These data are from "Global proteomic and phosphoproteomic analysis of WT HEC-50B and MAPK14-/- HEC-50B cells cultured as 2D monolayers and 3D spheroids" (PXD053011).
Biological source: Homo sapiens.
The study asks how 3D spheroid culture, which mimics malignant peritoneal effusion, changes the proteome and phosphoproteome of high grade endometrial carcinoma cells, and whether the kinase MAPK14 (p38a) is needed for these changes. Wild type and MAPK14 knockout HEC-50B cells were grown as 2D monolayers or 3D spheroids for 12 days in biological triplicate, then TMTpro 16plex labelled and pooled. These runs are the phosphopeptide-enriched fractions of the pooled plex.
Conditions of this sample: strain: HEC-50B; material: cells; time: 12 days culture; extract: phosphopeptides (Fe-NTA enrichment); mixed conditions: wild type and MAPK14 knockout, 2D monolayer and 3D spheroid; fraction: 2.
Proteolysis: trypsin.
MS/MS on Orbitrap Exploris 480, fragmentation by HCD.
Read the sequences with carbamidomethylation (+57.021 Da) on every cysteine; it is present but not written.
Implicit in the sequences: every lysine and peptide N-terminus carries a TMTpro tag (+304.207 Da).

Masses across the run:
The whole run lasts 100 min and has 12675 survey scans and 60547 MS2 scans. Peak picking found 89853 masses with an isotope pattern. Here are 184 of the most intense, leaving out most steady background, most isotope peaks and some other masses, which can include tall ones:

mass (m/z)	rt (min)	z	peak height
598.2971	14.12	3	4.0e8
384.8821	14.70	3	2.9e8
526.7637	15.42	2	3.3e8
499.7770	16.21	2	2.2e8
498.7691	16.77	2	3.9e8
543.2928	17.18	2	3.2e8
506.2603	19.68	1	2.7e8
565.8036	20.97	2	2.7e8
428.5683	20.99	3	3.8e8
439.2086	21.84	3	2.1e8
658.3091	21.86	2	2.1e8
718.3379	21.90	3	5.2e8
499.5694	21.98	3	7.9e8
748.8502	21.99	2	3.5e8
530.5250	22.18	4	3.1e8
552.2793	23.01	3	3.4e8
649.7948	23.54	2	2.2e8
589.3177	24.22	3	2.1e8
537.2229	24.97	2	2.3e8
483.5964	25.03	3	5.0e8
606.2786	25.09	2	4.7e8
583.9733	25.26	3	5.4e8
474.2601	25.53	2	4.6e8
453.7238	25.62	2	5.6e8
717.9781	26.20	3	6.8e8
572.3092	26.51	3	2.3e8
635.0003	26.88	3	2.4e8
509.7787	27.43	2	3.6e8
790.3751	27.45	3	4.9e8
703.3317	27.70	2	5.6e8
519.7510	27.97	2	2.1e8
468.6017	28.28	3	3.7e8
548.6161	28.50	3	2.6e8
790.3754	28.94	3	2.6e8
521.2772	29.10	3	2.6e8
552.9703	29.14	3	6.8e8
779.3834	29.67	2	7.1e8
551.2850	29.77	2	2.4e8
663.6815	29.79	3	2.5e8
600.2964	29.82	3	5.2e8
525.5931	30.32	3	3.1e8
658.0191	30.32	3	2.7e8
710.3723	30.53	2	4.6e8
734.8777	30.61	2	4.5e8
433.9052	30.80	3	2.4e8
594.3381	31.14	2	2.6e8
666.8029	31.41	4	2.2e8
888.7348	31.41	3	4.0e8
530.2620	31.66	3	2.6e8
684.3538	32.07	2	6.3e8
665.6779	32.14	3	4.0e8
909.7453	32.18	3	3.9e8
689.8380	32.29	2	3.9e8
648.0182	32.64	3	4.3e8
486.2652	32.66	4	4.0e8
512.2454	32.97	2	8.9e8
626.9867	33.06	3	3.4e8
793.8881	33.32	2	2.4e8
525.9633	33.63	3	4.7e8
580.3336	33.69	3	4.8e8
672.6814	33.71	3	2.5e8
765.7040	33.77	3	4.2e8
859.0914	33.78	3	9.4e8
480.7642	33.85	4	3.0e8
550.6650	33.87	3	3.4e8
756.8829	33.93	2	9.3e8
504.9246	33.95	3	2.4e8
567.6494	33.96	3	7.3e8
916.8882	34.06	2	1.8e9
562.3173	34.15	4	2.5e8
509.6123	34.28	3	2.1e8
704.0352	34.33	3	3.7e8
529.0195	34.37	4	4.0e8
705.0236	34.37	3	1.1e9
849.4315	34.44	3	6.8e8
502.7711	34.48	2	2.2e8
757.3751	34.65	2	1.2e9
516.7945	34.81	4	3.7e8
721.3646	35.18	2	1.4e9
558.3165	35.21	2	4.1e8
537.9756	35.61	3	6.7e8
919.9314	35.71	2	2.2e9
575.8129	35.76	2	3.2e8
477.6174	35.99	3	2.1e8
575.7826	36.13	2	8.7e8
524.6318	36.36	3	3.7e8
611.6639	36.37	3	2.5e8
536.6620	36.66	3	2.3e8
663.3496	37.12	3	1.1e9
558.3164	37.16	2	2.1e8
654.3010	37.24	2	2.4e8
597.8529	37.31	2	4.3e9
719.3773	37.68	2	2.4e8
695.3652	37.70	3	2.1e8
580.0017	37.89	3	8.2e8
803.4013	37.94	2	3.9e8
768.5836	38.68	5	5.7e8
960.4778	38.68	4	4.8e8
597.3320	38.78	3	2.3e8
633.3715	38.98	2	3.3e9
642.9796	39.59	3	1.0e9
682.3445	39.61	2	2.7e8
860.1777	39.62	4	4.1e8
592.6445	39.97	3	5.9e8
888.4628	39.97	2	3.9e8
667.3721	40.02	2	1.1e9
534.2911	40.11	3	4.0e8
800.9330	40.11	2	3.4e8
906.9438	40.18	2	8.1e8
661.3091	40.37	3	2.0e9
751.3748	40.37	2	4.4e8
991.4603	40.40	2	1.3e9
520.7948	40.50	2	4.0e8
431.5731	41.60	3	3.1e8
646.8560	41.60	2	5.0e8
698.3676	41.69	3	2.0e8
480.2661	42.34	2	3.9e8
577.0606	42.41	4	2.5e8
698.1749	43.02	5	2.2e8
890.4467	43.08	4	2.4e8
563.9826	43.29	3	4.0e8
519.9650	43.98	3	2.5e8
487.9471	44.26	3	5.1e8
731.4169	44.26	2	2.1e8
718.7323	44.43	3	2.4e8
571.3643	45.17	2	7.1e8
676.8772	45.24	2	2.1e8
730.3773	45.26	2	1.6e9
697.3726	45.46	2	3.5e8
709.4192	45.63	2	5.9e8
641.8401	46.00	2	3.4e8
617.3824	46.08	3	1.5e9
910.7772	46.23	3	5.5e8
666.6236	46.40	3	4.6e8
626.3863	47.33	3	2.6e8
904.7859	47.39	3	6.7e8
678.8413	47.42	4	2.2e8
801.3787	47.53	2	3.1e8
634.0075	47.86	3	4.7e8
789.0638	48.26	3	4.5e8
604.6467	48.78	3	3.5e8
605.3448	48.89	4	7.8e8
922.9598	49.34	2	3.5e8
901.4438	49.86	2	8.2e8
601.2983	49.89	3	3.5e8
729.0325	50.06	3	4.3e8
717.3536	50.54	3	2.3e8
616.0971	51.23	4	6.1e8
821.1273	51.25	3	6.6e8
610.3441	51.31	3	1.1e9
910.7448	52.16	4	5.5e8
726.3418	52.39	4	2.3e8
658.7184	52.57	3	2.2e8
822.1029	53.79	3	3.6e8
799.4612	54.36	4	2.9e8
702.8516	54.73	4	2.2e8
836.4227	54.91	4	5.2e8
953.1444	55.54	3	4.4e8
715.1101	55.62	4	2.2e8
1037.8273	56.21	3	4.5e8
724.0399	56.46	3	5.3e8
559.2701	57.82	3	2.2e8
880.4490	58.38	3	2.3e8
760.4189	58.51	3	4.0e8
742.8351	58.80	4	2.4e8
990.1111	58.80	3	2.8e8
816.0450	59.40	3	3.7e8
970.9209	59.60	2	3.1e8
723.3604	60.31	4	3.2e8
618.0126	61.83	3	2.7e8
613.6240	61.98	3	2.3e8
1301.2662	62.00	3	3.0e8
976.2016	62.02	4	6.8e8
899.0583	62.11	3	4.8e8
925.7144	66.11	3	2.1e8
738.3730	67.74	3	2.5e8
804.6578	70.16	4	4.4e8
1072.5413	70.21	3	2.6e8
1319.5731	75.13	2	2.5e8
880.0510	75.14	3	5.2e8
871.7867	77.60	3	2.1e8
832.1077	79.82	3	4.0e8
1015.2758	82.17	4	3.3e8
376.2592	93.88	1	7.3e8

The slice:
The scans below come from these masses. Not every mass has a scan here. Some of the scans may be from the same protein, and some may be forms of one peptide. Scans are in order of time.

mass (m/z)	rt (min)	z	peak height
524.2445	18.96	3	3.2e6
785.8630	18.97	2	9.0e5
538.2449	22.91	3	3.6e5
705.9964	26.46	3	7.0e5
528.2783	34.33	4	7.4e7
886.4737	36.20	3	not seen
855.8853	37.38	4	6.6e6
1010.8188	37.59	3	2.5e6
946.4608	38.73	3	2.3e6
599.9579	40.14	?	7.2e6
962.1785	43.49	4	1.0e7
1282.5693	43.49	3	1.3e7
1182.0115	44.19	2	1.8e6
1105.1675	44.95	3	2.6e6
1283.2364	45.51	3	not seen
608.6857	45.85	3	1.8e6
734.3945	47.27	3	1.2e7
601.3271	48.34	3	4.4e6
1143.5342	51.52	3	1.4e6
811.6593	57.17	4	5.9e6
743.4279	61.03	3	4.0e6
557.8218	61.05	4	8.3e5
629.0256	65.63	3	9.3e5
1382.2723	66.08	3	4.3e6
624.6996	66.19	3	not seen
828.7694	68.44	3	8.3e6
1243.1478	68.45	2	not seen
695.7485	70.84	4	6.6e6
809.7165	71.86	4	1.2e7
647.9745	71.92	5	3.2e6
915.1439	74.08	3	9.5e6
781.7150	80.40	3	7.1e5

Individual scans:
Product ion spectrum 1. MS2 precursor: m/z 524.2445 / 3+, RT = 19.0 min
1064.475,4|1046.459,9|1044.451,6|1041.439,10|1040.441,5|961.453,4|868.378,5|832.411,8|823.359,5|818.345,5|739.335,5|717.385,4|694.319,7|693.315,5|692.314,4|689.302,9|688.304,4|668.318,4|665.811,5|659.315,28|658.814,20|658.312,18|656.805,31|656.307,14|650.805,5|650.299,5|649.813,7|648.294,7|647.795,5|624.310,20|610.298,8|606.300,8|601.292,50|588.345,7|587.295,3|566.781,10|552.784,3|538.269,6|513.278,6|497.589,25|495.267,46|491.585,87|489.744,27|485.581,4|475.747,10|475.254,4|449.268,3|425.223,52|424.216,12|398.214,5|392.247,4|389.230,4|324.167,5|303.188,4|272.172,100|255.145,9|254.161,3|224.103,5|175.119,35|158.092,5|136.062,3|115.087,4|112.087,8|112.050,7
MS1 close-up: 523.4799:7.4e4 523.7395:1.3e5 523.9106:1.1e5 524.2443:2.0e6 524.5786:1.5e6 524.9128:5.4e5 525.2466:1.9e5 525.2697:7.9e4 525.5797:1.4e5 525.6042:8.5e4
Explained peaks:
175.12 y1
272.17 y2
392.25 b1
449.27 b2
303.19 b3++
425.22 b5++
489.74 b6++
538.27 b7++
566.78 b8++
158.09 y1-NH3
254.16 y2-H2O
255.15 y2-NH3
398.21 y4-H3PO4
495.27 y5-H3PO4
624.31 y6-H3PO4
739.34 y7-H3PO4
868.38 y8-H3PO4
588.35 b3-NH3
717.39 b4-NH3
832.41 b5-NH3
961.45 b6-NH3
601.29 b9-H3PO4++
649.81 b10-H3PO4++
491.59 prec-H3PO4+++
112.09 immonium R-NH3
Likeliest peptide: SGREDEPGS(ph)PR
Confidence in the match: 99%

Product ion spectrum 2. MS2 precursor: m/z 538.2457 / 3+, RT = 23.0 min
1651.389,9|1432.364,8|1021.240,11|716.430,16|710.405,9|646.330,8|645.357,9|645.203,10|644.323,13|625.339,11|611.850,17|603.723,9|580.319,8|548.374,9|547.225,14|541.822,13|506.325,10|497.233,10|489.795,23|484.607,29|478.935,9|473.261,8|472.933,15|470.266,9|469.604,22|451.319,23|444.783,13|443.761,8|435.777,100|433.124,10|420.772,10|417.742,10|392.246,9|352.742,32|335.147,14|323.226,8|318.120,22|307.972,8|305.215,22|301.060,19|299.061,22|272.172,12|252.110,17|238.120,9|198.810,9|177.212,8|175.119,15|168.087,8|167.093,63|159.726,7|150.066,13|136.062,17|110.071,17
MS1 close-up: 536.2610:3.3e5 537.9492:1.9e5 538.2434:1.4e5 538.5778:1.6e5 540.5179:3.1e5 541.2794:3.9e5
Explained peaks: nothing assigned
Likeliest peptide: unassigned

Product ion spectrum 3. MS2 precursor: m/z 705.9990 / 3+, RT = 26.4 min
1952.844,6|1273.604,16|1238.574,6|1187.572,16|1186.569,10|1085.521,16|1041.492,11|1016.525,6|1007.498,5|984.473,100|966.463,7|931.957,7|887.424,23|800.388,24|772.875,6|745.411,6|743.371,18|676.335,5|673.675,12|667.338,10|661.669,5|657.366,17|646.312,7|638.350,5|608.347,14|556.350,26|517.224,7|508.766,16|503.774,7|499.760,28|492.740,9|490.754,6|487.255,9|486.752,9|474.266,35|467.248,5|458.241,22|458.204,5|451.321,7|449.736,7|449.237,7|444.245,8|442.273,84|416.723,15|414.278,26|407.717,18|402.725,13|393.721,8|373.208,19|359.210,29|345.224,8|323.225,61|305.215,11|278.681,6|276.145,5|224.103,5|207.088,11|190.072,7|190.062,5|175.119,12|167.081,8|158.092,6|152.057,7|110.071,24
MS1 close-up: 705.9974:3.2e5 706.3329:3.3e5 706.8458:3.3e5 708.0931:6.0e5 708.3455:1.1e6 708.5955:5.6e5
Explained peaks:
175.12 y1
345.22 y3
474.27 y4
646.31 y6
743.37 y7
800.39 y8
887.42 y9
984.47 y10
492.74 y10++
1085.52 y11
1186.57 y12
1273.60 y13
442.27 b1
158.09 y1-NH3
966.46 y10-H2O
608.35 b3-H3PO4
745.41 b4-H3PO4
373.21 b4-H3PO4++
416.72 b5-H3PO4++
467.25 b6-H3PO4++
772.88 b13-H3PO4++
414.28 a1
110.07 immonium H
305.22 cleaved tag
Likeliest peptide: HPS(ph)HSTTPSGPGDEVAR
Confidence in the match: 99%

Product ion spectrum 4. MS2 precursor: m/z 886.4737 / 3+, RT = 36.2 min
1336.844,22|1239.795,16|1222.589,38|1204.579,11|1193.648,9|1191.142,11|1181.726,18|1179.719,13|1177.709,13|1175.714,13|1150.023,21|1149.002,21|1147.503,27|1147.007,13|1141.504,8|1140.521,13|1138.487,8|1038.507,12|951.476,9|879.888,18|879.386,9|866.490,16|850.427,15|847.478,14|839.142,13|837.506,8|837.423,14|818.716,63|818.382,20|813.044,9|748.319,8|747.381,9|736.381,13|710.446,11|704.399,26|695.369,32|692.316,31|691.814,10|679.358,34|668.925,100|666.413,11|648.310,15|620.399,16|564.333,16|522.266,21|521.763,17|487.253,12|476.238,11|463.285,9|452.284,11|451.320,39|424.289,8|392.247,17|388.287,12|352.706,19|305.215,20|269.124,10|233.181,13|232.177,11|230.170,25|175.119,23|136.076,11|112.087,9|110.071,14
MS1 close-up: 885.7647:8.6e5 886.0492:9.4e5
Explained peaks:
451.32 y1
1239.80 y6
620.40 y6++
1336.84 y7
668.93 y7++
392.25 b1
463.29 b2
564.33 b3
679.36 b4
736.38 b5
850.43 b6
951.48 b7
1038.51 b8
710.45 y8-H3PO4++
1222.59 b10-H3PO4
305.22 cleaved tag
Likeliest peptide: SATDGNTSTT(ph)PPTSAKK with an M+1 precursor
Confidence in the match: 95%

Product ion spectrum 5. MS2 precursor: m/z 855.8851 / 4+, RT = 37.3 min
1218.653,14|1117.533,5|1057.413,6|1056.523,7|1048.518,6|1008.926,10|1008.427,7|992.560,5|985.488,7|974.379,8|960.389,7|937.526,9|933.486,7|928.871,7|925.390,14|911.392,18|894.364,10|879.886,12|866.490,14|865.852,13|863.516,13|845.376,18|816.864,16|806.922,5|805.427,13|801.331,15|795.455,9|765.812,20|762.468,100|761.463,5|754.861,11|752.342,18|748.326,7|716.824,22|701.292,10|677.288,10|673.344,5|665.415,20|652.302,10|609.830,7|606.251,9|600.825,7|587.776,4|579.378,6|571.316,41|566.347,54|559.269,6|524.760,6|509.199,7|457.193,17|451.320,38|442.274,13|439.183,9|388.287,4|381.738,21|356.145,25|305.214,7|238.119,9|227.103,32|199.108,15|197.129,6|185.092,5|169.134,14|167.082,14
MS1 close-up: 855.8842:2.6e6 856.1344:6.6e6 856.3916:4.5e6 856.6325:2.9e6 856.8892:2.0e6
Explained peaks:
451.32 y1
566.35 y2
665.42 y3
762.47 y4
381.74 y4++
863.52 y5
992.56 y6
1218.65 y8
609.83 y8++
442.27 b1
571.32 b2
805.43 b4
933.49 b5
1048.52 b6
524.76 b6++
701.29 b9++
765.81 b10++
801.33 b11++
865.85 b12++
894.36 b13++
974.38 b14++
600.83 y8-H2O++
1117.53 b7-H3PO4
559.27 b7-H3PO4++
587.78 b8-H3PO4++
652.30 b9-H3PO4++
716.82 b10-H3PO4++
752.34 b11-H3PO4++
816.86 b12-H3PO4++
845.38 b13-H3PO4++
925.39 b14-H3PO4++
1057.41 b16-H2O++
167.08 internal PS-H2O
169.13 internal PV-CO
185.09 internal PS
197.13 internal PV
199.11 internal TP
227.10 internal EP
356.15 internal PEE
457.19 internal PEET
305.21 cleaved tag
Likeliest peptide: HEPHQDS(ph)GEEAEGCPSAPEETPVDK
Confidence in the match: 99%

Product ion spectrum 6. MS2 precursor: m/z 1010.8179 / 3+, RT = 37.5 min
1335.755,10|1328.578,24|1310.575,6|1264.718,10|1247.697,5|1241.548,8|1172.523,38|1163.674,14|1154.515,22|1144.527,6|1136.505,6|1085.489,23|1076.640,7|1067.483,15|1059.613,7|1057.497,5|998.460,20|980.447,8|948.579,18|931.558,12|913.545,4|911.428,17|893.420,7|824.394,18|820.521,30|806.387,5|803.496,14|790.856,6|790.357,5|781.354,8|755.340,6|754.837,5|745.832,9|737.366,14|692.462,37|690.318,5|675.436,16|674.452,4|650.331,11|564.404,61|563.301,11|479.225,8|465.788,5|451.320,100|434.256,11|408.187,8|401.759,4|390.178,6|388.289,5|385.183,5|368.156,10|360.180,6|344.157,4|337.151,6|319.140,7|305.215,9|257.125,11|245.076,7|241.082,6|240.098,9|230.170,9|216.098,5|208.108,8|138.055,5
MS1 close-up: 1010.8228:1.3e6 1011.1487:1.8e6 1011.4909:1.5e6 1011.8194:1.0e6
Explained peaks:
451.32 y1
564.40 y2
692.46 y3
820.52 y4
948.58 y5
1076.64 y6
1163.67 y7
1264.72 y8
1335.76 y9
434.26 b1
563.30 b2
650.33 b3
737.37 b4
824.39 b5
911.43 b6
998.46 b7
1085.49 b8
1172.52 b9
674.45 y3-H2O
675.44 y3-NH3
803.50 y4-NH3
931.56 y5-NH3
1059.61 y6-NH3
1247.70 y8-NH3
806.39 b5-H2O
893.42 b6-H2O
980.45 b7-H2O
1067.48 b8-H2O
1154.52 b9-H2O
1241.55 b10-H2O
1328.58 b11-H3PO4
1057.50 a8
1144.53 a9
216.10 internal SQ
257.13 internal QQ
344.16 internal SQQ
385.18 internal QQQ
305.22 cleaved tag
Likeliest peptide: EESSSSSSSSS(ph)PTAATSQQQQLK
Confidence in the match: 80%
Alternatives: EESSSSSSSSSPT(ph)AATSQQQQLK 10%; EESSSSSSSS(ph)SPTAATSQQQQLK 10%

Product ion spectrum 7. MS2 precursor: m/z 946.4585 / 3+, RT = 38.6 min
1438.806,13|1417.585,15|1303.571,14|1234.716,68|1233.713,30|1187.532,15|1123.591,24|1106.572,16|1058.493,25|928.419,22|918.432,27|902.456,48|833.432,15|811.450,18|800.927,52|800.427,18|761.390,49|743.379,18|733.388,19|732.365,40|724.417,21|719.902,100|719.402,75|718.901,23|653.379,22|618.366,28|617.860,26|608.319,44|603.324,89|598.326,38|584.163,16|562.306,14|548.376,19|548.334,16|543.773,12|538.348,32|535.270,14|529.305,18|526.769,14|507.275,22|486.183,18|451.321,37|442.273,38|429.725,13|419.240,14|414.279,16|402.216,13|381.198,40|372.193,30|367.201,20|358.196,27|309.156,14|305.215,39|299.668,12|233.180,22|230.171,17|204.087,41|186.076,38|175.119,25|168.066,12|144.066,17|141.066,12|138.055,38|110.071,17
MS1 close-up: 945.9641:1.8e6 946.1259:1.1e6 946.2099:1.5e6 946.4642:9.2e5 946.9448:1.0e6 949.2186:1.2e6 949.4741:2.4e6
Explained peaks:
451.32 y1
538.35 y2
653.38 y3
724.42 y4
811.45 y5
1123.59 y8
562.31 y8++
507.28 b2
608.32 b3
833.43 b5
1106.57 y8-NH3
902.46 b6-H3PO4
305.22 cleaved tag
Likeliest peptide: SDTPQS(ph)PSLNSSQPTNSADSK with an M+1 precursor
Confidence in the match: 95%

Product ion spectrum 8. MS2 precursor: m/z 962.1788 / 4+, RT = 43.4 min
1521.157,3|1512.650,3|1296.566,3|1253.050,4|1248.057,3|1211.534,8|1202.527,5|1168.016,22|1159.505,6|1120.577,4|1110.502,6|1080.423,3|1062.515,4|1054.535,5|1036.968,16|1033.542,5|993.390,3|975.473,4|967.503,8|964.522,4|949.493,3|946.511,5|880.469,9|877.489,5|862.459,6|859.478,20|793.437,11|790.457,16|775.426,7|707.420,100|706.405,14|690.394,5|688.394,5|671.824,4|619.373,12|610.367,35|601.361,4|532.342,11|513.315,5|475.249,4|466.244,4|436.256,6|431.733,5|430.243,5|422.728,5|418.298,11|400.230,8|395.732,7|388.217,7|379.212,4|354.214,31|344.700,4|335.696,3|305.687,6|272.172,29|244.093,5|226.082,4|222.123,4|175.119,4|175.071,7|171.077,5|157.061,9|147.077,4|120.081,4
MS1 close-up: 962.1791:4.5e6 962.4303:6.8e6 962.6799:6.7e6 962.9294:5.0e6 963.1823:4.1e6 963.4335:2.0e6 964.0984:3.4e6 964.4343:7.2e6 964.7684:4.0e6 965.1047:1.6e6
Explained peaks:
175.12 y1
272.17 y2
400.23 y3
513.32 y4
610.37 y5
305.69 y5++
707.42 y6
354.21 y6++
975.47 y8
418.30 b1
532.34 b2
619.37 b3
706.41 b4
793.44 b5
880.47 b6
967.50 b7
1054.54 b8
1036.97 b17++
1110.50 b18++
1168.02 b19++
1211.53 b20++
690.39 y6-NH3
790.46 y7-H3PO4
395.73 y7-H3PO4++
877.49 y8-H3PO4
964.52 y9-H3PO4
601.36 b3-H2O
688.39 b4-H2O
775.43 b5-H2O
862.46 b6-H2O
949.49 b7-H2O
1159.51 b19-NH3++
1202.53 b20-H2O++
1253.05 b21-H2O++
1296.57 b22-H2O++
1521.16 b27-H3PO4++
147.08 internal SS-CO
157.06 internal SS-H2O
175.07 internal SS
226.08 internal NE-H2O
244.09 internal NE
436.26 internal PPLQ
120.08 immonium F
Likeliest peptide: LNSSSSSSSNSSNEREDFDSTSSSSST(ph)PPLQPR
Confidence in the match: 95%

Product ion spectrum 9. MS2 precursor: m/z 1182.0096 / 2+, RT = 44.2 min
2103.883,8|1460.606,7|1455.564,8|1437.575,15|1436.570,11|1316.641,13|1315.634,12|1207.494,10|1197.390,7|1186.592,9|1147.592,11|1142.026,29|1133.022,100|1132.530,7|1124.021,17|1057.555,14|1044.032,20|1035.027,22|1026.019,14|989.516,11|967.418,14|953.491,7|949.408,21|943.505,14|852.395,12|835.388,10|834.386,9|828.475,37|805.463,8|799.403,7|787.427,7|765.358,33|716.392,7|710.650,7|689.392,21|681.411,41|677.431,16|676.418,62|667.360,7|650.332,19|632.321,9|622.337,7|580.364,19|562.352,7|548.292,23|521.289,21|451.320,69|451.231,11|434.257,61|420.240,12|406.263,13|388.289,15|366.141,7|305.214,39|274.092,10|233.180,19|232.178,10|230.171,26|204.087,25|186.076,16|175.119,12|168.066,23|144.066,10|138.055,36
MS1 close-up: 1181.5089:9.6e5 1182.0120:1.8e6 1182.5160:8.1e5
Explained peaks:
451.32 y1
580.36 y2
681.41 y3
828.48 y4
943.51 y5
1057.56 y6
1186.59 y7
1315.63 y8
434.26 b1
521.29 b2
650.33 b3
765.36 b4
562.35 y2-H2O
632.32 b3-H2O
834.39 b5-H3PO4
949.41 b6-H3PO4
1207.49 b8-H3PO4
1436.57 b10-H3PO4
406.26 a1
622.34 a3
1132.53 prec-H3PO4++
305.21 cleaved tag
835.39 b5-H3PO4 isotope
1133.02 prec-H3PO4++ isotope
1316.64 y8 isotope
1437.58 b10-H3PO4 isotope
Likeliest peptide: ESEDS(ph)DEENDFTEK with an M+1 precursor
Confidence in the match: 99%

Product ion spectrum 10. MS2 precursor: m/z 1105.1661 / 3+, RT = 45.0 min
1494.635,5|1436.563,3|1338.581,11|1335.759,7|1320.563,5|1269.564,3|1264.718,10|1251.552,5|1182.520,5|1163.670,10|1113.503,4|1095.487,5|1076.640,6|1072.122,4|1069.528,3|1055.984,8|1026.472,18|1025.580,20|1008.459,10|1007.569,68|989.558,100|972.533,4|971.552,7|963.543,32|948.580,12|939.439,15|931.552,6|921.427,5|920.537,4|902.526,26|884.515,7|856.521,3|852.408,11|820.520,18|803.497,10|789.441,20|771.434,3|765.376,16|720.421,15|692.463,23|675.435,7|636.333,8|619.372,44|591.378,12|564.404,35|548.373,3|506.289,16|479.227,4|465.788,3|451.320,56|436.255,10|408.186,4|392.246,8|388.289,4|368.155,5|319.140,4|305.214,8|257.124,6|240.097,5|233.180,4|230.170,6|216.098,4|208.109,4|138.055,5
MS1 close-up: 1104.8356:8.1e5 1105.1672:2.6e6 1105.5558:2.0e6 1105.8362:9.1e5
Explained peaks:
451.32 y1
564.40 y2
692.46 y3
820.52 y4
948.58 y5
1076.64 y6
1163.67 y7
1264.72 y8
1335.76 y9
436.26 b1
636.33 b3
765.38 b4
852.41 b5
939.44 b6
1026.47 b7
1113.50 b8
675.44 y3-NH3
803.50 y4-NH3
931.55 y5-NH3
921.43 b6-H2O
1008.46 b7-H2O
1095.49 b8-H2O
1182.52 b9-H3PO4
1269.56 b10-H3PO4
1436.56 b11-H2O
305.21 cleaved tag
Likeliest peptide: MAEESSSSS(ph)SSSS(ph)PTAATSQQQQLK with an M+1 precursor
Confidence in the match: 20%
Alternatives: MAEESSSSSS(ph)SSS(ph)PTAATSQQQQLK with an M+1 precursor 15%; MAEESSSSSSS(ph)SS(ph)PTAATSQQQQLK with an M+1 precursor 10%; MAEESSSSS(ph)SS(ph)SSPTAATSQQQQLK with an M+1 precursor 10%; something unlisted 45%

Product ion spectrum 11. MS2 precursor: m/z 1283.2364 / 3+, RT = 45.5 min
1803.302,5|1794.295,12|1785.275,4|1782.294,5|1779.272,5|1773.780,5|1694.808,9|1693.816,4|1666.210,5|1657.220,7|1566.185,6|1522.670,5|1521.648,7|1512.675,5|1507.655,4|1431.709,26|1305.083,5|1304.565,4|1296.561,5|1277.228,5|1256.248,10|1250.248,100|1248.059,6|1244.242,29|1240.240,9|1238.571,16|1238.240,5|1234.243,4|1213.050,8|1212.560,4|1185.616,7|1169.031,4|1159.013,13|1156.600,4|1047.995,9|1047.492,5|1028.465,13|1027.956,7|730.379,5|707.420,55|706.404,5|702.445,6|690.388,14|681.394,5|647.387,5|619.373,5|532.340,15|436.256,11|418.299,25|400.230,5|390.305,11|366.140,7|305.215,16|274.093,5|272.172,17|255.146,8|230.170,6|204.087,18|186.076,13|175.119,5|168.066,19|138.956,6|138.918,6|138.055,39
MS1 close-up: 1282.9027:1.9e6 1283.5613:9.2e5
Explained peaks:
175.12 y1
272.17 y2
400.23 y3
707.42 y6
1156.60 y11
1431.71 y14
1693.82 y16
1047.49 y19++
1169.03 y21++
1212.56 y22++
418.30 b1
532.34 b2
619.37 b3
706.40 b4
255.15 y2-NH3
690.39 y6-NH3
1304.57 y24-NH3++
1521.65 y29-H3PO4++
1027.96 b17-H3PO4++
1159.01 b19-H3PO4++
1296.56 b22-H3PO4++
390.31 a1
436.26 internal PPLQ
305.22 cleaved tag
1028.47 b17-H3PO4++ isotope
1048.00 y19++ isotope
1694.81 y16 isotope
Likeliest peptide: LNSSS(ph)SSSSNSSNEREDFDSTSSSSSTPPLQPR with an M+2 precursor
Confidence in the match: 25%
Alternatives: LNSSSS(ph)SSSNSSNEREDFDSTSSSSSTPPLQPR with an M+2 precursor 20%; LNSSSSS(ph)SSNSSNEREDFDSTSSSSSTPPLQPR with an M+2 precursor 15%; LNSSSSSS(ph)SNSSNEREDFDSTSSSSSTPPLQPR with an M+2 precursor 10%; something unlisted 30%

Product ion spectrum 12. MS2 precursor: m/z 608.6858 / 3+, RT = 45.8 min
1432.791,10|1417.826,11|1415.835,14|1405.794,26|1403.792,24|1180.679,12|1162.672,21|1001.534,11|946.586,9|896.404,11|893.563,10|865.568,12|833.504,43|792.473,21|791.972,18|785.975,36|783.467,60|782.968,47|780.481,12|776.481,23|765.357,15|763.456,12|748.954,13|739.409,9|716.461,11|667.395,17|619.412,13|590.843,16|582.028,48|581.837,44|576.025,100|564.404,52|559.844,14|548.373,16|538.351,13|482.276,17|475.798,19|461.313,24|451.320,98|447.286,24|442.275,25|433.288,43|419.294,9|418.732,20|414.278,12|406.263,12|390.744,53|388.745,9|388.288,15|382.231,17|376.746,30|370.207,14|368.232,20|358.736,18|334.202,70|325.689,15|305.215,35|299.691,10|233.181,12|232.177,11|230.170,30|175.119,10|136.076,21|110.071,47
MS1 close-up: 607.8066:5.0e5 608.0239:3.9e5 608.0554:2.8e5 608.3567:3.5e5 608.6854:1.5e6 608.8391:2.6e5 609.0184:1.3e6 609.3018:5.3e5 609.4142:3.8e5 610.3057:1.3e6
Explained peaks:
451.32 y1
564.40 y2
776.48 y4
388.75 y4++
833.50 y5
946.59 y6
461.31 b1
299.69 b2++
667.40 b3-H3PO4
334.20 b3-H3PO4++
780.48 b4-H3PO4
390.74 b4-H3PO4++
893.56 b5-H3PO4
447.29 b5-H3PO4++
475.80 b6-H3PO4++
1162.67 b8-H3PO4
581.84 b8-H3PO4++
576.03 prec-H3PO4+++
110.07 immonium H
305.22 cleaved tag
Likeliest peptide: RHS(ph)LIGPDIK
Confidence in the match: 99%

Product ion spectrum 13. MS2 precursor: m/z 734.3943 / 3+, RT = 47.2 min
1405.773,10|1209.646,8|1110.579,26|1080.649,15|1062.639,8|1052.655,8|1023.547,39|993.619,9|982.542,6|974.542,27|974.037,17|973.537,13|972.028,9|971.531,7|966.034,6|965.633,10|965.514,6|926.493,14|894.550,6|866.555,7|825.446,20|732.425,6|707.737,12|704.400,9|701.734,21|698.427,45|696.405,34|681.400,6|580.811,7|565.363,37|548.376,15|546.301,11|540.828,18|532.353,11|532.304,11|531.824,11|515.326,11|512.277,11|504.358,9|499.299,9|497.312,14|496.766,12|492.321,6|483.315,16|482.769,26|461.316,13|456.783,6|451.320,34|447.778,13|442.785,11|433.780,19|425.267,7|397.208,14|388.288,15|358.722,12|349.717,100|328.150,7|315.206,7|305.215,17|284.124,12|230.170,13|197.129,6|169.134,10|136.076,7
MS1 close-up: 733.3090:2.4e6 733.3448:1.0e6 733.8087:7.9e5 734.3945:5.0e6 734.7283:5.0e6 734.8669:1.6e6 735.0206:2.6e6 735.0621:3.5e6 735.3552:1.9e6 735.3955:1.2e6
Explained peaks:
451.32 y1
565.36 y2
696.41 y3
825.45 y4
926.49 y5
1023.55 y6
512.28 y6++
1110.58 y7
1209.65 y8
1405.77 y10
461.32 b1
532.35 b2
315.21 b3++
496.77 b6++
546.30 b7++
515.33 b2-NH3
698.43 b4-H3PO4
349.72 b4-H3PO4++
894.55 b6-H3PO4
447.78 b6-H3PO4++
993.62 b7-H3PO4
497.31 b7-H3PO4++
1080.65 b8-H3PO4
540.83 b8-H3PO4++
580.81 b8-H2O++
704.40 b11-H3PO4++
504.36 a2
701.73 prec-H3PO4+++
169.13 internal PV-CO
197.13 internal PV
328.15 internal PTE
305.22 cleaved tag
Likeliest peptide: RAPS(ph)PVVSPTEMNK
Confidence in the match: 99%

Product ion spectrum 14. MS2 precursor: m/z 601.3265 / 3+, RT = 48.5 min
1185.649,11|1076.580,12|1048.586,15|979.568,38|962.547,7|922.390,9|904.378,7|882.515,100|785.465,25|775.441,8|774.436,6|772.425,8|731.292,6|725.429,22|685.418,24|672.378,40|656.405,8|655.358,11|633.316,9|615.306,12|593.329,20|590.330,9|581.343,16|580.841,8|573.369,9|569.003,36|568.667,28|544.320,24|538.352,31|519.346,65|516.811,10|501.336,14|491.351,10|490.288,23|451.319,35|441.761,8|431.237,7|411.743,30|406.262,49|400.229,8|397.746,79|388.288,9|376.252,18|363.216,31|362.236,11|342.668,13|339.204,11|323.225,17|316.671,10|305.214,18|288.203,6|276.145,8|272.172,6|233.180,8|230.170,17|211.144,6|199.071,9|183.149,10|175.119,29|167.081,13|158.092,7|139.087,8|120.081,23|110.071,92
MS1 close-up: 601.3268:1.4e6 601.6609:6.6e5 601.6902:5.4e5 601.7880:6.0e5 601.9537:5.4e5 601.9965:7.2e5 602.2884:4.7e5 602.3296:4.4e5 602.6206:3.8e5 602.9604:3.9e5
Explained peaks:
175.12 y1
431.24 y3
544.32 y4
672.38 y5
785.47 y6
882.52 y7
441.76 y7++
979.57 y8
490.29 y8++
406.26 b1
519.35 b2
656.41 b3
158.09 y1-NH3
655.36 y5-NH3
962.55 y8-NH3
1048.59 y9-H3PO4
1185.65 y10-H3PO4
593.33 y10-H3PO4++
633.32 y10-H2O++
501.34 b2-H2O
725.43 b4-H3PO4
363.22 b4-H3PO4++
411.74 b5-H3PO4++
516.81 b7-H3PO4++
580.84 b8-H3PO4++
491.35 a2
568.67 prec-H3PO4+++
183.15 internal PL-CO
211.14 internal PL
339.20 internal PLQ
110.07 immonium H
305.21 cleaved tag
569.00 prec-H3PO4+++ isotope
Likeliest peptide: TLHS(ph)PPLQLQQR
Confidence in the match: 99%

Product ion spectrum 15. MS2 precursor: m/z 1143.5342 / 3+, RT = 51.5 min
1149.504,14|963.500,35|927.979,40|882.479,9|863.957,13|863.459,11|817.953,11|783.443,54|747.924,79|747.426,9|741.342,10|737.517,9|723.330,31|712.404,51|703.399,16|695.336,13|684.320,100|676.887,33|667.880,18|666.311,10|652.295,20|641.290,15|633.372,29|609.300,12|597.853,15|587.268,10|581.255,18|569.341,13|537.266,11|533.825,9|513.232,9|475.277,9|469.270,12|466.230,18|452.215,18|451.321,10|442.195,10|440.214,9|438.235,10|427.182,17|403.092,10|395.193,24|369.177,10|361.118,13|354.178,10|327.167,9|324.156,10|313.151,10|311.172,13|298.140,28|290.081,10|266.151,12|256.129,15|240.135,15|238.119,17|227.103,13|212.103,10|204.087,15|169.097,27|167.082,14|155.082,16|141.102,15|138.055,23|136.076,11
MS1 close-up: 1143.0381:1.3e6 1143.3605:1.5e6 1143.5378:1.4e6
Explained peaks: nothing assigned
Likeliest peptide: unassigned

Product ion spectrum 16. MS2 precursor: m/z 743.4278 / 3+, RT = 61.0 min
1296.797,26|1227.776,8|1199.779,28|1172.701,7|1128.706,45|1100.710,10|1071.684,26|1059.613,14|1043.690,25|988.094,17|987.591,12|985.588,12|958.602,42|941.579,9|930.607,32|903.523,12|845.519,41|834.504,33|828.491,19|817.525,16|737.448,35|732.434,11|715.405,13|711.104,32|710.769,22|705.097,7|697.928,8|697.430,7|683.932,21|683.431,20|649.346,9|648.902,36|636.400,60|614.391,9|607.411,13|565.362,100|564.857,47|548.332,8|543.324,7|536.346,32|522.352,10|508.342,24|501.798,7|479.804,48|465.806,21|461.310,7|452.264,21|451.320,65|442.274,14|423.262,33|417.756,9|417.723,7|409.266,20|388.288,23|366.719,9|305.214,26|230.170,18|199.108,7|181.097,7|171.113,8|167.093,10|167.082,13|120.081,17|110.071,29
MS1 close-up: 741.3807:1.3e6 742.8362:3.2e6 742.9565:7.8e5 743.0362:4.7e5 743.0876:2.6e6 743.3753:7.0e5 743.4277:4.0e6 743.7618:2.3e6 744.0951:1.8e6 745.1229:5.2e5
Explained peaks:
451.32 y1
565.36 y2
636.40 y3
737.45 y4
834.50 y5
417.76 y5++
732.43 b4
366.72 b4++
845.52 b5
423.26 b5++
958.60 b6
479.80 b6++
1071.68 b7
536.35 b7++
1128.71 b8
564.86 b8++
1227.78 b9
614.39 b9++
548.33 y2-NH3
903.52 y6-H3PO4
452.26 y6-H3PO4++
501.80 y7-H3PO4++
1059.61 y8-H3PO4
1172.70 y9-H3PO4
715.41 b4-NH3
828.49 b5-NH3
941.58 b6-NH3
1296.80 b10-H3PO4
648.90 b10-H3PO4++
697.43 b11-H3PO4++
817.53 a5
930.61 a6
1043.69 a7
1100.71 a8
1199.78 a9
710.77 prec-H3PO4+++
171.11 internal LG
181.10 internal PT-H2O
199.11 internal PT
305.21 cleaved tag
697.93 b11-H3PO4++ isotope
711.10 prec-H3PO4+++ isotope
Likeliest peptide: REAALILGVS(ph)PTANK
Confidence in the match: 99%

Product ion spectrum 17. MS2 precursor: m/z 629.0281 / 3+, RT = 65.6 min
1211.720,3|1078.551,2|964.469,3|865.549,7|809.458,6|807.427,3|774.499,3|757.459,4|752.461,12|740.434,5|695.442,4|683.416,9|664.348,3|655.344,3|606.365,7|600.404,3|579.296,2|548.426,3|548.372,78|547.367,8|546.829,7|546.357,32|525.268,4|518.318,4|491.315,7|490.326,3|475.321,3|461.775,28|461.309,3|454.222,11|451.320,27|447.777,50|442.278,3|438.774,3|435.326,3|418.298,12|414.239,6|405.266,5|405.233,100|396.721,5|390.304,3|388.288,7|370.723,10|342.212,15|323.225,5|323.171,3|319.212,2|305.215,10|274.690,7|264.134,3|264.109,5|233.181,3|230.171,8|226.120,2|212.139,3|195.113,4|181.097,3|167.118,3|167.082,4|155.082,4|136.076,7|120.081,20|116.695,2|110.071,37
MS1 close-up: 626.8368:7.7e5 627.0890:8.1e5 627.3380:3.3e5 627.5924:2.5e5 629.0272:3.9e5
Explained peaks:
451.32 y1
548.37 y2
274.69 y2++
695.44 y3
752.46 y4
865.55 y5
418.30 b1
546.36 b2
683.42 b3
342.21 b3++
740.43 b4
370.72 b4++
454.22 b5++
809.46 b5-H3PO4
405.23 b5-H3PO4++
461.78 b6-H3PO4++
518.32 b7-H3PO4++
546.83 b8-H3PO4++
390.30 a1
110.07 immonium H
120.08 immonium F
305.22 cleaved tag
Likeliest peptide: LQHGS(ph)ILGFPK
Confidence in the match: 99%

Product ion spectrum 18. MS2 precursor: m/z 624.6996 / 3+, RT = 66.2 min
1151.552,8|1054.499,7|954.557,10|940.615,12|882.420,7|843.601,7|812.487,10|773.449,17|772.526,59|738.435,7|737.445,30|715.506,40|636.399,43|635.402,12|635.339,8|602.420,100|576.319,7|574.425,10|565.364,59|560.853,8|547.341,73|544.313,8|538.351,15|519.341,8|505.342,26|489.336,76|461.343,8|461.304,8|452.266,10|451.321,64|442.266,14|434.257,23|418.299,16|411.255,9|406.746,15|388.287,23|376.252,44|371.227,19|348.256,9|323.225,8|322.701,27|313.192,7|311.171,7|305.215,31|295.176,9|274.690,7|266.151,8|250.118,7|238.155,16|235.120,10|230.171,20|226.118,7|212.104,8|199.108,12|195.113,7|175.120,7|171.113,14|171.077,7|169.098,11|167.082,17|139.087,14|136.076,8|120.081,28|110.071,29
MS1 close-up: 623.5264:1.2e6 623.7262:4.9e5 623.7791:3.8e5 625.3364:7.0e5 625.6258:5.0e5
Compared with scan 16, this peptide measures about 356.18 Da lighter. The peaks in common include that scan's y1, y2, y3 and y4. Moved by the same mass: that scan's b4 to 376.25 (b1 here), b5 to 489.34 (b2 here), b6 to 602.42 (b3 here), b7 to 715.51 (b4 here), b8 to 772.53 (b5 here).
Explained peaks:
451.32 y1
565.36 y2
636.40 y3
737.45 y4
376.25 b1
489.34 b2
602.42 b3
715.51 b4
772.53 b5
452.27 y6-H3PO4++
940.62 b7-H3PO4
348.26 a1
461.34 a2
574.43 a3
171.11 internal LG
199.11 internal PT
305.22 cleaved tag
Likeliest peptide: ALILGVS(ph)PTANK
Confidence in the match: 99%

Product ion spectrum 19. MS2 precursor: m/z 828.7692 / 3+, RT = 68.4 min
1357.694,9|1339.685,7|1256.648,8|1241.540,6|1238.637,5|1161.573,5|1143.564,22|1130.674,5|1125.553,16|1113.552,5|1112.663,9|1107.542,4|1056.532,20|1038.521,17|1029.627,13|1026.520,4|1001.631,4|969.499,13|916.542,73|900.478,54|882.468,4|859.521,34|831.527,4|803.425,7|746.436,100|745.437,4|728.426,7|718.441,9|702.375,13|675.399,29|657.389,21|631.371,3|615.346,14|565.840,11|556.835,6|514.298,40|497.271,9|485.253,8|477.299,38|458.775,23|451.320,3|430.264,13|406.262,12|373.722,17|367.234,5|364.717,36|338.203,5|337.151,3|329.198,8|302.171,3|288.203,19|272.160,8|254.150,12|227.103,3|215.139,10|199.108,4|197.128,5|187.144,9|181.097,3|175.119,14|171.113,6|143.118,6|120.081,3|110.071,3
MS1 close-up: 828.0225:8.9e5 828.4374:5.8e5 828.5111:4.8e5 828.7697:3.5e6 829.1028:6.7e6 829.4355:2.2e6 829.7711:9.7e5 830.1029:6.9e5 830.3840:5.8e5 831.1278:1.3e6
Explained peaks:
175.12 y1
288.20 y2
514.30 y4
615.35 y5
702.38 y6
803.43 y7
900.48 y8
1241.54 y11
406.26 b1
477.30 b2
675.40 b4
746.44 b5
859.52 b6
916.54 b7
1029.63 b8
1130.67 b9
497.27 y4-NH3
882.47 y8-H2O
969.50 y9-H3PO4
485.25 y9-H3PO4++
1056.53 y10-H3PO4
1143.56 y11-H3PO4
1256.65 y12-H3PO4
1357.69 y13-H3PO4
657.39 b4-H2O
728.43 b5-H2O
1112.66 b9-H2O
718.44 a5
831.53 a6
1001.63 a8
143.12 internal LG-CO
171.11 internal LG
181.10 internal PT-H2O
187.14 internal IT-CO
197.13 internal IT-H2O
199.11 internal PT
215.14 internal IT
227.10 internal PE
254.15 internal GIT-H2O
272.16 internal GIT
302.17 internal TLS
Likeliest peptide: TAPTALGITLSSS(ph)PTSTPELR
Confidence in the match: 99%

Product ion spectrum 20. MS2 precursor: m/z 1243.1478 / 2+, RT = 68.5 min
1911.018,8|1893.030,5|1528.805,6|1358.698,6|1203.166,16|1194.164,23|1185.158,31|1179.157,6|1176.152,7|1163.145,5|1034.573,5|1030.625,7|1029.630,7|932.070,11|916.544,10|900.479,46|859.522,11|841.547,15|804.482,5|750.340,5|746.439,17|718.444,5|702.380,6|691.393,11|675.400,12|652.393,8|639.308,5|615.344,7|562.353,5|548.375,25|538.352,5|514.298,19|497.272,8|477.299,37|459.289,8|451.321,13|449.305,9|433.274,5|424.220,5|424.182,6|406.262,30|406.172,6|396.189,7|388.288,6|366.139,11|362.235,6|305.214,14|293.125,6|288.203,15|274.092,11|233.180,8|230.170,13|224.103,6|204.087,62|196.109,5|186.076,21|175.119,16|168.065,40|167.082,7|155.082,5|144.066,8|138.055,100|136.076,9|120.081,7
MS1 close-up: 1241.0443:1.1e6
Explained peaks:
175.12 y1
288.20 y2
514.30 y4
615.34 y5
702.38 y6
900.48 y8
406.26 b1
477.30 b2
675.40 b4
746.44 b5
859.52 b6
916.54 b7
1029.63 b8
497.27 y4-NH3
459.29 b2-H2O
449.31 a2
718.44 a5
305.21 cleaved tag
1030.63 b8 isotope
Likeliest peptide: TAPTALGITLSSS(ph)PTSTPELR with an M+1 precursor
Confidence in the match: 60%
Alternatives: TAPTALGIT(ph)LSSSPTSTPELR with an M+1 precursor 15%; TAPTALGITLS(ph)SSPTSTPELR with an M+1 precursor 15%; TAPTALGITLSS(ph)SPTSTPELR with an M+1 precursor 10%

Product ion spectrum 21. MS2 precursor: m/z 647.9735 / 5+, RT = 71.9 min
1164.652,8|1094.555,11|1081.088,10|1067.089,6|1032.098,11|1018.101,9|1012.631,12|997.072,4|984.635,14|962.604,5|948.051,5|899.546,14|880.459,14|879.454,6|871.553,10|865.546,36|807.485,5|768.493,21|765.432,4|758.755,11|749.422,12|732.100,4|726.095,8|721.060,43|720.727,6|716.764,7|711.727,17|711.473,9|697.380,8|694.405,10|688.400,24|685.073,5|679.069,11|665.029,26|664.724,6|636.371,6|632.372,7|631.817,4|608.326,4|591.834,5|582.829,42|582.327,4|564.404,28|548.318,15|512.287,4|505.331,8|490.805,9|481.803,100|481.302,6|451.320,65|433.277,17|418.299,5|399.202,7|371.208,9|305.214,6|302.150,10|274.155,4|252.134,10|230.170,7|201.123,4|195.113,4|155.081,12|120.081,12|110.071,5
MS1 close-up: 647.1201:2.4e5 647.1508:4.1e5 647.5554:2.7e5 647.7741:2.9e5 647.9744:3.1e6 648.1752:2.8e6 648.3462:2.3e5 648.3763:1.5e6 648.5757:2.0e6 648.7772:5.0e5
Explained peaks:
451.32 y1
564.40 y2
711.47 y3
768.49 y4
865.55 y5
433.28 y5++
962.60 y6
481.80 y6++
490.81 b3++
548.32 b4++
631.82 b5++
608.33 b10+++
665.03 b12+++
697.38 b13+++
1081.09 b14++
721.06 b14+++
758.76 b15+++
1164.65 b5-H3PO4
582.83 b5-H3PO4++
948.05 b12-H3PO4++
1032.10 b14-H3PO4++
155.08 internal GP
195.11 internal PP
252.13 internal PPG
302.15 internal PGF
399.20 internal PPGF
512.29 internal PPGFI
120.08 immonium F
305.21 cleaved tag
Likeliest peptide: KQDDS(ph)PPRPIIGPALPPGFIK
Confidence in the match: 99%

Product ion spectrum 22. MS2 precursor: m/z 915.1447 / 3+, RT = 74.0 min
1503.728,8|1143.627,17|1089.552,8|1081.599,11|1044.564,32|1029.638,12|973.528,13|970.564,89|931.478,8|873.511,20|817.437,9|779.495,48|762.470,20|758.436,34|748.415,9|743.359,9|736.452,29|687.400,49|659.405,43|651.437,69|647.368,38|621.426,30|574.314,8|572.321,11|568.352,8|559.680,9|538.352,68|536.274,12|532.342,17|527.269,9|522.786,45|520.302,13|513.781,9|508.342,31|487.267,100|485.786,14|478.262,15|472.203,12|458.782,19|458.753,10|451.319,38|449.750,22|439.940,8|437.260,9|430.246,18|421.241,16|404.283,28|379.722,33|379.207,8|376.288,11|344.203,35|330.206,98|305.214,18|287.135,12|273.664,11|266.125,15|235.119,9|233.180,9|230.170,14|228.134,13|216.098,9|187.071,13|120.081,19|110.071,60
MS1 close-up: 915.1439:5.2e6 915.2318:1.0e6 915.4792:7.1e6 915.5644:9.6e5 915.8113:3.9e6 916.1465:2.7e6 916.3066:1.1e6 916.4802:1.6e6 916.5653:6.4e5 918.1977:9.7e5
Explained peaks:
451.32 y1
538.35 y2
651.44 y3
779.50 y4
458.78 y5++
1029.64 y6
404.28 b1
532.34 b2
647.37 b3
748.42 b4
762.47 y4-NH3
817.44 b5-H3PO4
931.48 b6-H3PO4
1089.55 b8-H3PO4
1503.73 b12-H3PO4
376.29 a1
228.13 internal GLG
379.21 internal IHQ
110.07 immonium H
305.21 cleaved tag
Likeliest peptide: VQDTS(ph)NTGLGEDIIHQLSK
Confidence in the match: 80%
Alternatives: VQDTSNT(ph)GLGEDIIHQLSK 15%

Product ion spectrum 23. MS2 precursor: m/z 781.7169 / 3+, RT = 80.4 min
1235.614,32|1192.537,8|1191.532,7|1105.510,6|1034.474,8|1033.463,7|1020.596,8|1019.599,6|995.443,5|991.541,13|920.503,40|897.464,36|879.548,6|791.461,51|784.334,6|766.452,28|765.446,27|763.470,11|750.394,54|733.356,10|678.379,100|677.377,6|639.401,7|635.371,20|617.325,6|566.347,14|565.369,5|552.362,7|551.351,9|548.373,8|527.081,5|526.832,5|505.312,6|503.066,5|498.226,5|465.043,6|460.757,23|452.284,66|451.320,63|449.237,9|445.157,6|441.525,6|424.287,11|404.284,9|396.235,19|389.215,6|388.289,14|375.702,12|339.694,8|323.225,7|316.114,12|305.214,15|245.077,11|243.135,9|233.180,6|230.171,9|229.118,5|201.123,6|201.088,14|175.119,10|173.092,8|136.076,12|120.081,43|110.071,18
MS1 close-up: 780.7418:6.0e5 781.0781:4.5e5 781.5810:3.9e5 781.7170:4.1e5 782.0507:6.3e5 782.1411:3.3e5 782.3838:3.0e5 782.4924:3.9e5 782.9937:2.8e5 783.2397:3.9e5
Explained peaks:
451.32 y1
566.35 y2
995.44 y5
498.23 y5++
452.28 b1
678.38 b3
791.46 b4
920.50 b5
991.54 b6
1235.61 b8
635.37 y3-H3PO4
750.39 y4-H3PO4
375.70 y4-H3PO4++
897.46 y5-H3PO4
449.24 y5-H3PO4++
424.29 a1
763.47 a4
173.09 internal EA-CO
201.09 internal EA
201.12 internal DI-CO
229.12 internal DI
243.14 internal EL
245.08 internal ED
316.11 internal AED
445.16 internal EAED
120.08 immonium F
305.21 cleaved tag
Likeliest peptide: FPELEAEDIFDS(ph)DK
Confidence in the match: 99%

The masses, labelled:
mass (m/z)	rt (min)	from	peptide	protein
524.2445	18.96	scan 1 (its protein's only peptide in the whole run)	SGREDEPGS(ph)PR	TUSC1 (rests on one peptide)
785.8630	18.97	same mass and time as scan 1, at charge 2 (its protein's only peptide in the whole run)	SGREDEPGS(ph)PR	TUSC1 (rests on one peptide)
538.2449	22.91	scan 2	unknown	-
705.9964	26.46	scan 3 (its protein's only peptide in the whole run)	HPS(ph)HSTTPSGPGDEVAR	ARFIP2 (rests on one peptide)
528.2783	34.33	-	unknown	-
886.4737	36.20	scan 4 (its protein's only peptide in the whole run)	SATDGNTSTT(ph)PPTSAKK with an M+1 precursor	CUL4B (rests on one peptide)
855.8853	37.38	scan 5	HEPHQDS(ph)GEEAEGCPSAPEETPVDK	CLMN
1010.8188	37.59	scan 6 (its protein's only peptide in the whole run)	EESSSSSSSSS(ph)PTAATSQQQQLK (site uncertain)	CUL4B (rests on one peptide)
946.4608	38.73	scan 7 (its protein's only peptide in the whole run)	SDTPQS(ph)PSLNSSQPTNSADSK with an M+1 precursor	SHANK2 (rests on one peptide)
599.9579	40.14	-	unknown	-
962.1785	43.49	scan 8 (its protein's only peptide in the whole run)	LNSSSSSSSNSSNEREDFDSTSSSSST(ph)PPLQPR	CUL4B (rests on one peptide)
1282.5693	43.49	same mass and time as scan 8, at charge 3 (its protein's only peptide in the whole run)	LNSSSSSSSNSSNEREDFDSTSSSSST(ph)PPLQPR	CUL4B (rests on one peptide)
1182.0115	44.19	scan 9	ESEDS(ph)DEENDFTEK with an M+1 precursor	WDR75
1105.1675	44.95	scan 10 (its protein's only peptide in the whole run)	MAEESSSSS(ph)SSSS(ph)PTAATSQQQQLK with an M+1 precursor (only a guess)	CUL4B, if the peptide is right (rests on one peptide)
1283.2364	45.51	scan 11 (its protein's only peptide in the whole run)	LNSSS(ph)SSSSNSSNEREDFDSTSSSSSTPPLQPR with an M+2 precursor (only a guess)	CUL4B, if the peptide is right (rests on one peptide)
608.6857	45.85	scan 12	RHS(ph)LIGPDIK	MPDZ
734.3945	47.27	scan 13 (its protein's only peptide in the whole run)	RAPS(ph)PVVSPTEMNK	SHANK2 (rests on one peptide)
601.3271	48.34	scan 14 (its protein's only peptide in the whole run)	TLHS(ph)PPLQLQQR	PPIP5K1 (rests on one peptide)
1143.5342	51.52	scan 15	unknown	-
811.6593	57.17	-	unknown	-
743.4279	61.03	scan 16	REAALILGVS(ph)PTANK	DNAJC19
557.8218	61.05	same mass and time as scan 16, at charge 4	REAALILGVS(ph)PTANK	DNAJC19
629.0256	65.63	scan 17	LQHGS(ph)ILGFPK	GLUD2 (or a close relative)
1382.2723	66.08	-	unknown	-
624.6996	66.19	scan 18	ALILGVS(ph)PTANK	DNAJC19
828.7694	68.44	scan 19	TAPTALGITLSSS(ph)PTSTPELR	MPDZ
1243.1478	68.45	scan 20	TAPTALGITLSSS(ph)PTSTPELR with an M+1 precursor (site uncertain)	MPDZ
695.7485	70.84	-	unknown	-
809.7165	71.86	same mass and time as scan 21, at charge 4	KQDDS(ph)PPRPIIGPALPPGFIK	GPALPP1
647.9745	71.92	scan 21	KQDDS(ph)PPRPIIGPALPPGFIK	GPALPP1
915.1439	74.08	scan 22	VQDTS(ph)NTGLGEDIIHQLSK (site uncertain)	WDR75
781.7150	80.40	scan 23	FPELEAEDIFDS(ph)DK	CLMN

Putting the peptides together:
- Scans 4, 6 and 8: 3 peptides of Cullin-4B (CUL4B, Q13620). These scans cover residues 40-56, 59-91 and 136-158 of its 913 residues. Scans 10 and 11 may belong here too.
- Scans 5 and 23: 2 peptides of Calmin (CLMN, Q96JQ2). These scans cover residues 290-303 and 629-653 of its 1002 residues.
- Scans 7 and 13: 2 peptides of SH3 and multiple ankyrin repeat domains protein 2 (SHANK2, Q9UPX8). These scans cover residues 1443-1463 and 1706-1719 of its 1849 residues.
- Scans 9 and 22: 2 peptides of WD repeat-containing protein 75 (WDR75, Q8IWA0). These scans cover residues 778-810 of its 830 residues.
- Scans 12, 19 and 20: 2 peptides of Multiple PDZ domain protein (MPDZ, O75970). These scans cover residues 342-362 and 1076-1085 of its 2070 residues.
- Scans 16 and 18: 2 peptides of Mitochondrial import inner membrane translocase subunit TIM14 (DNAJC19, Q96DA6). These scans cover residues 61-75 of its 116 residues.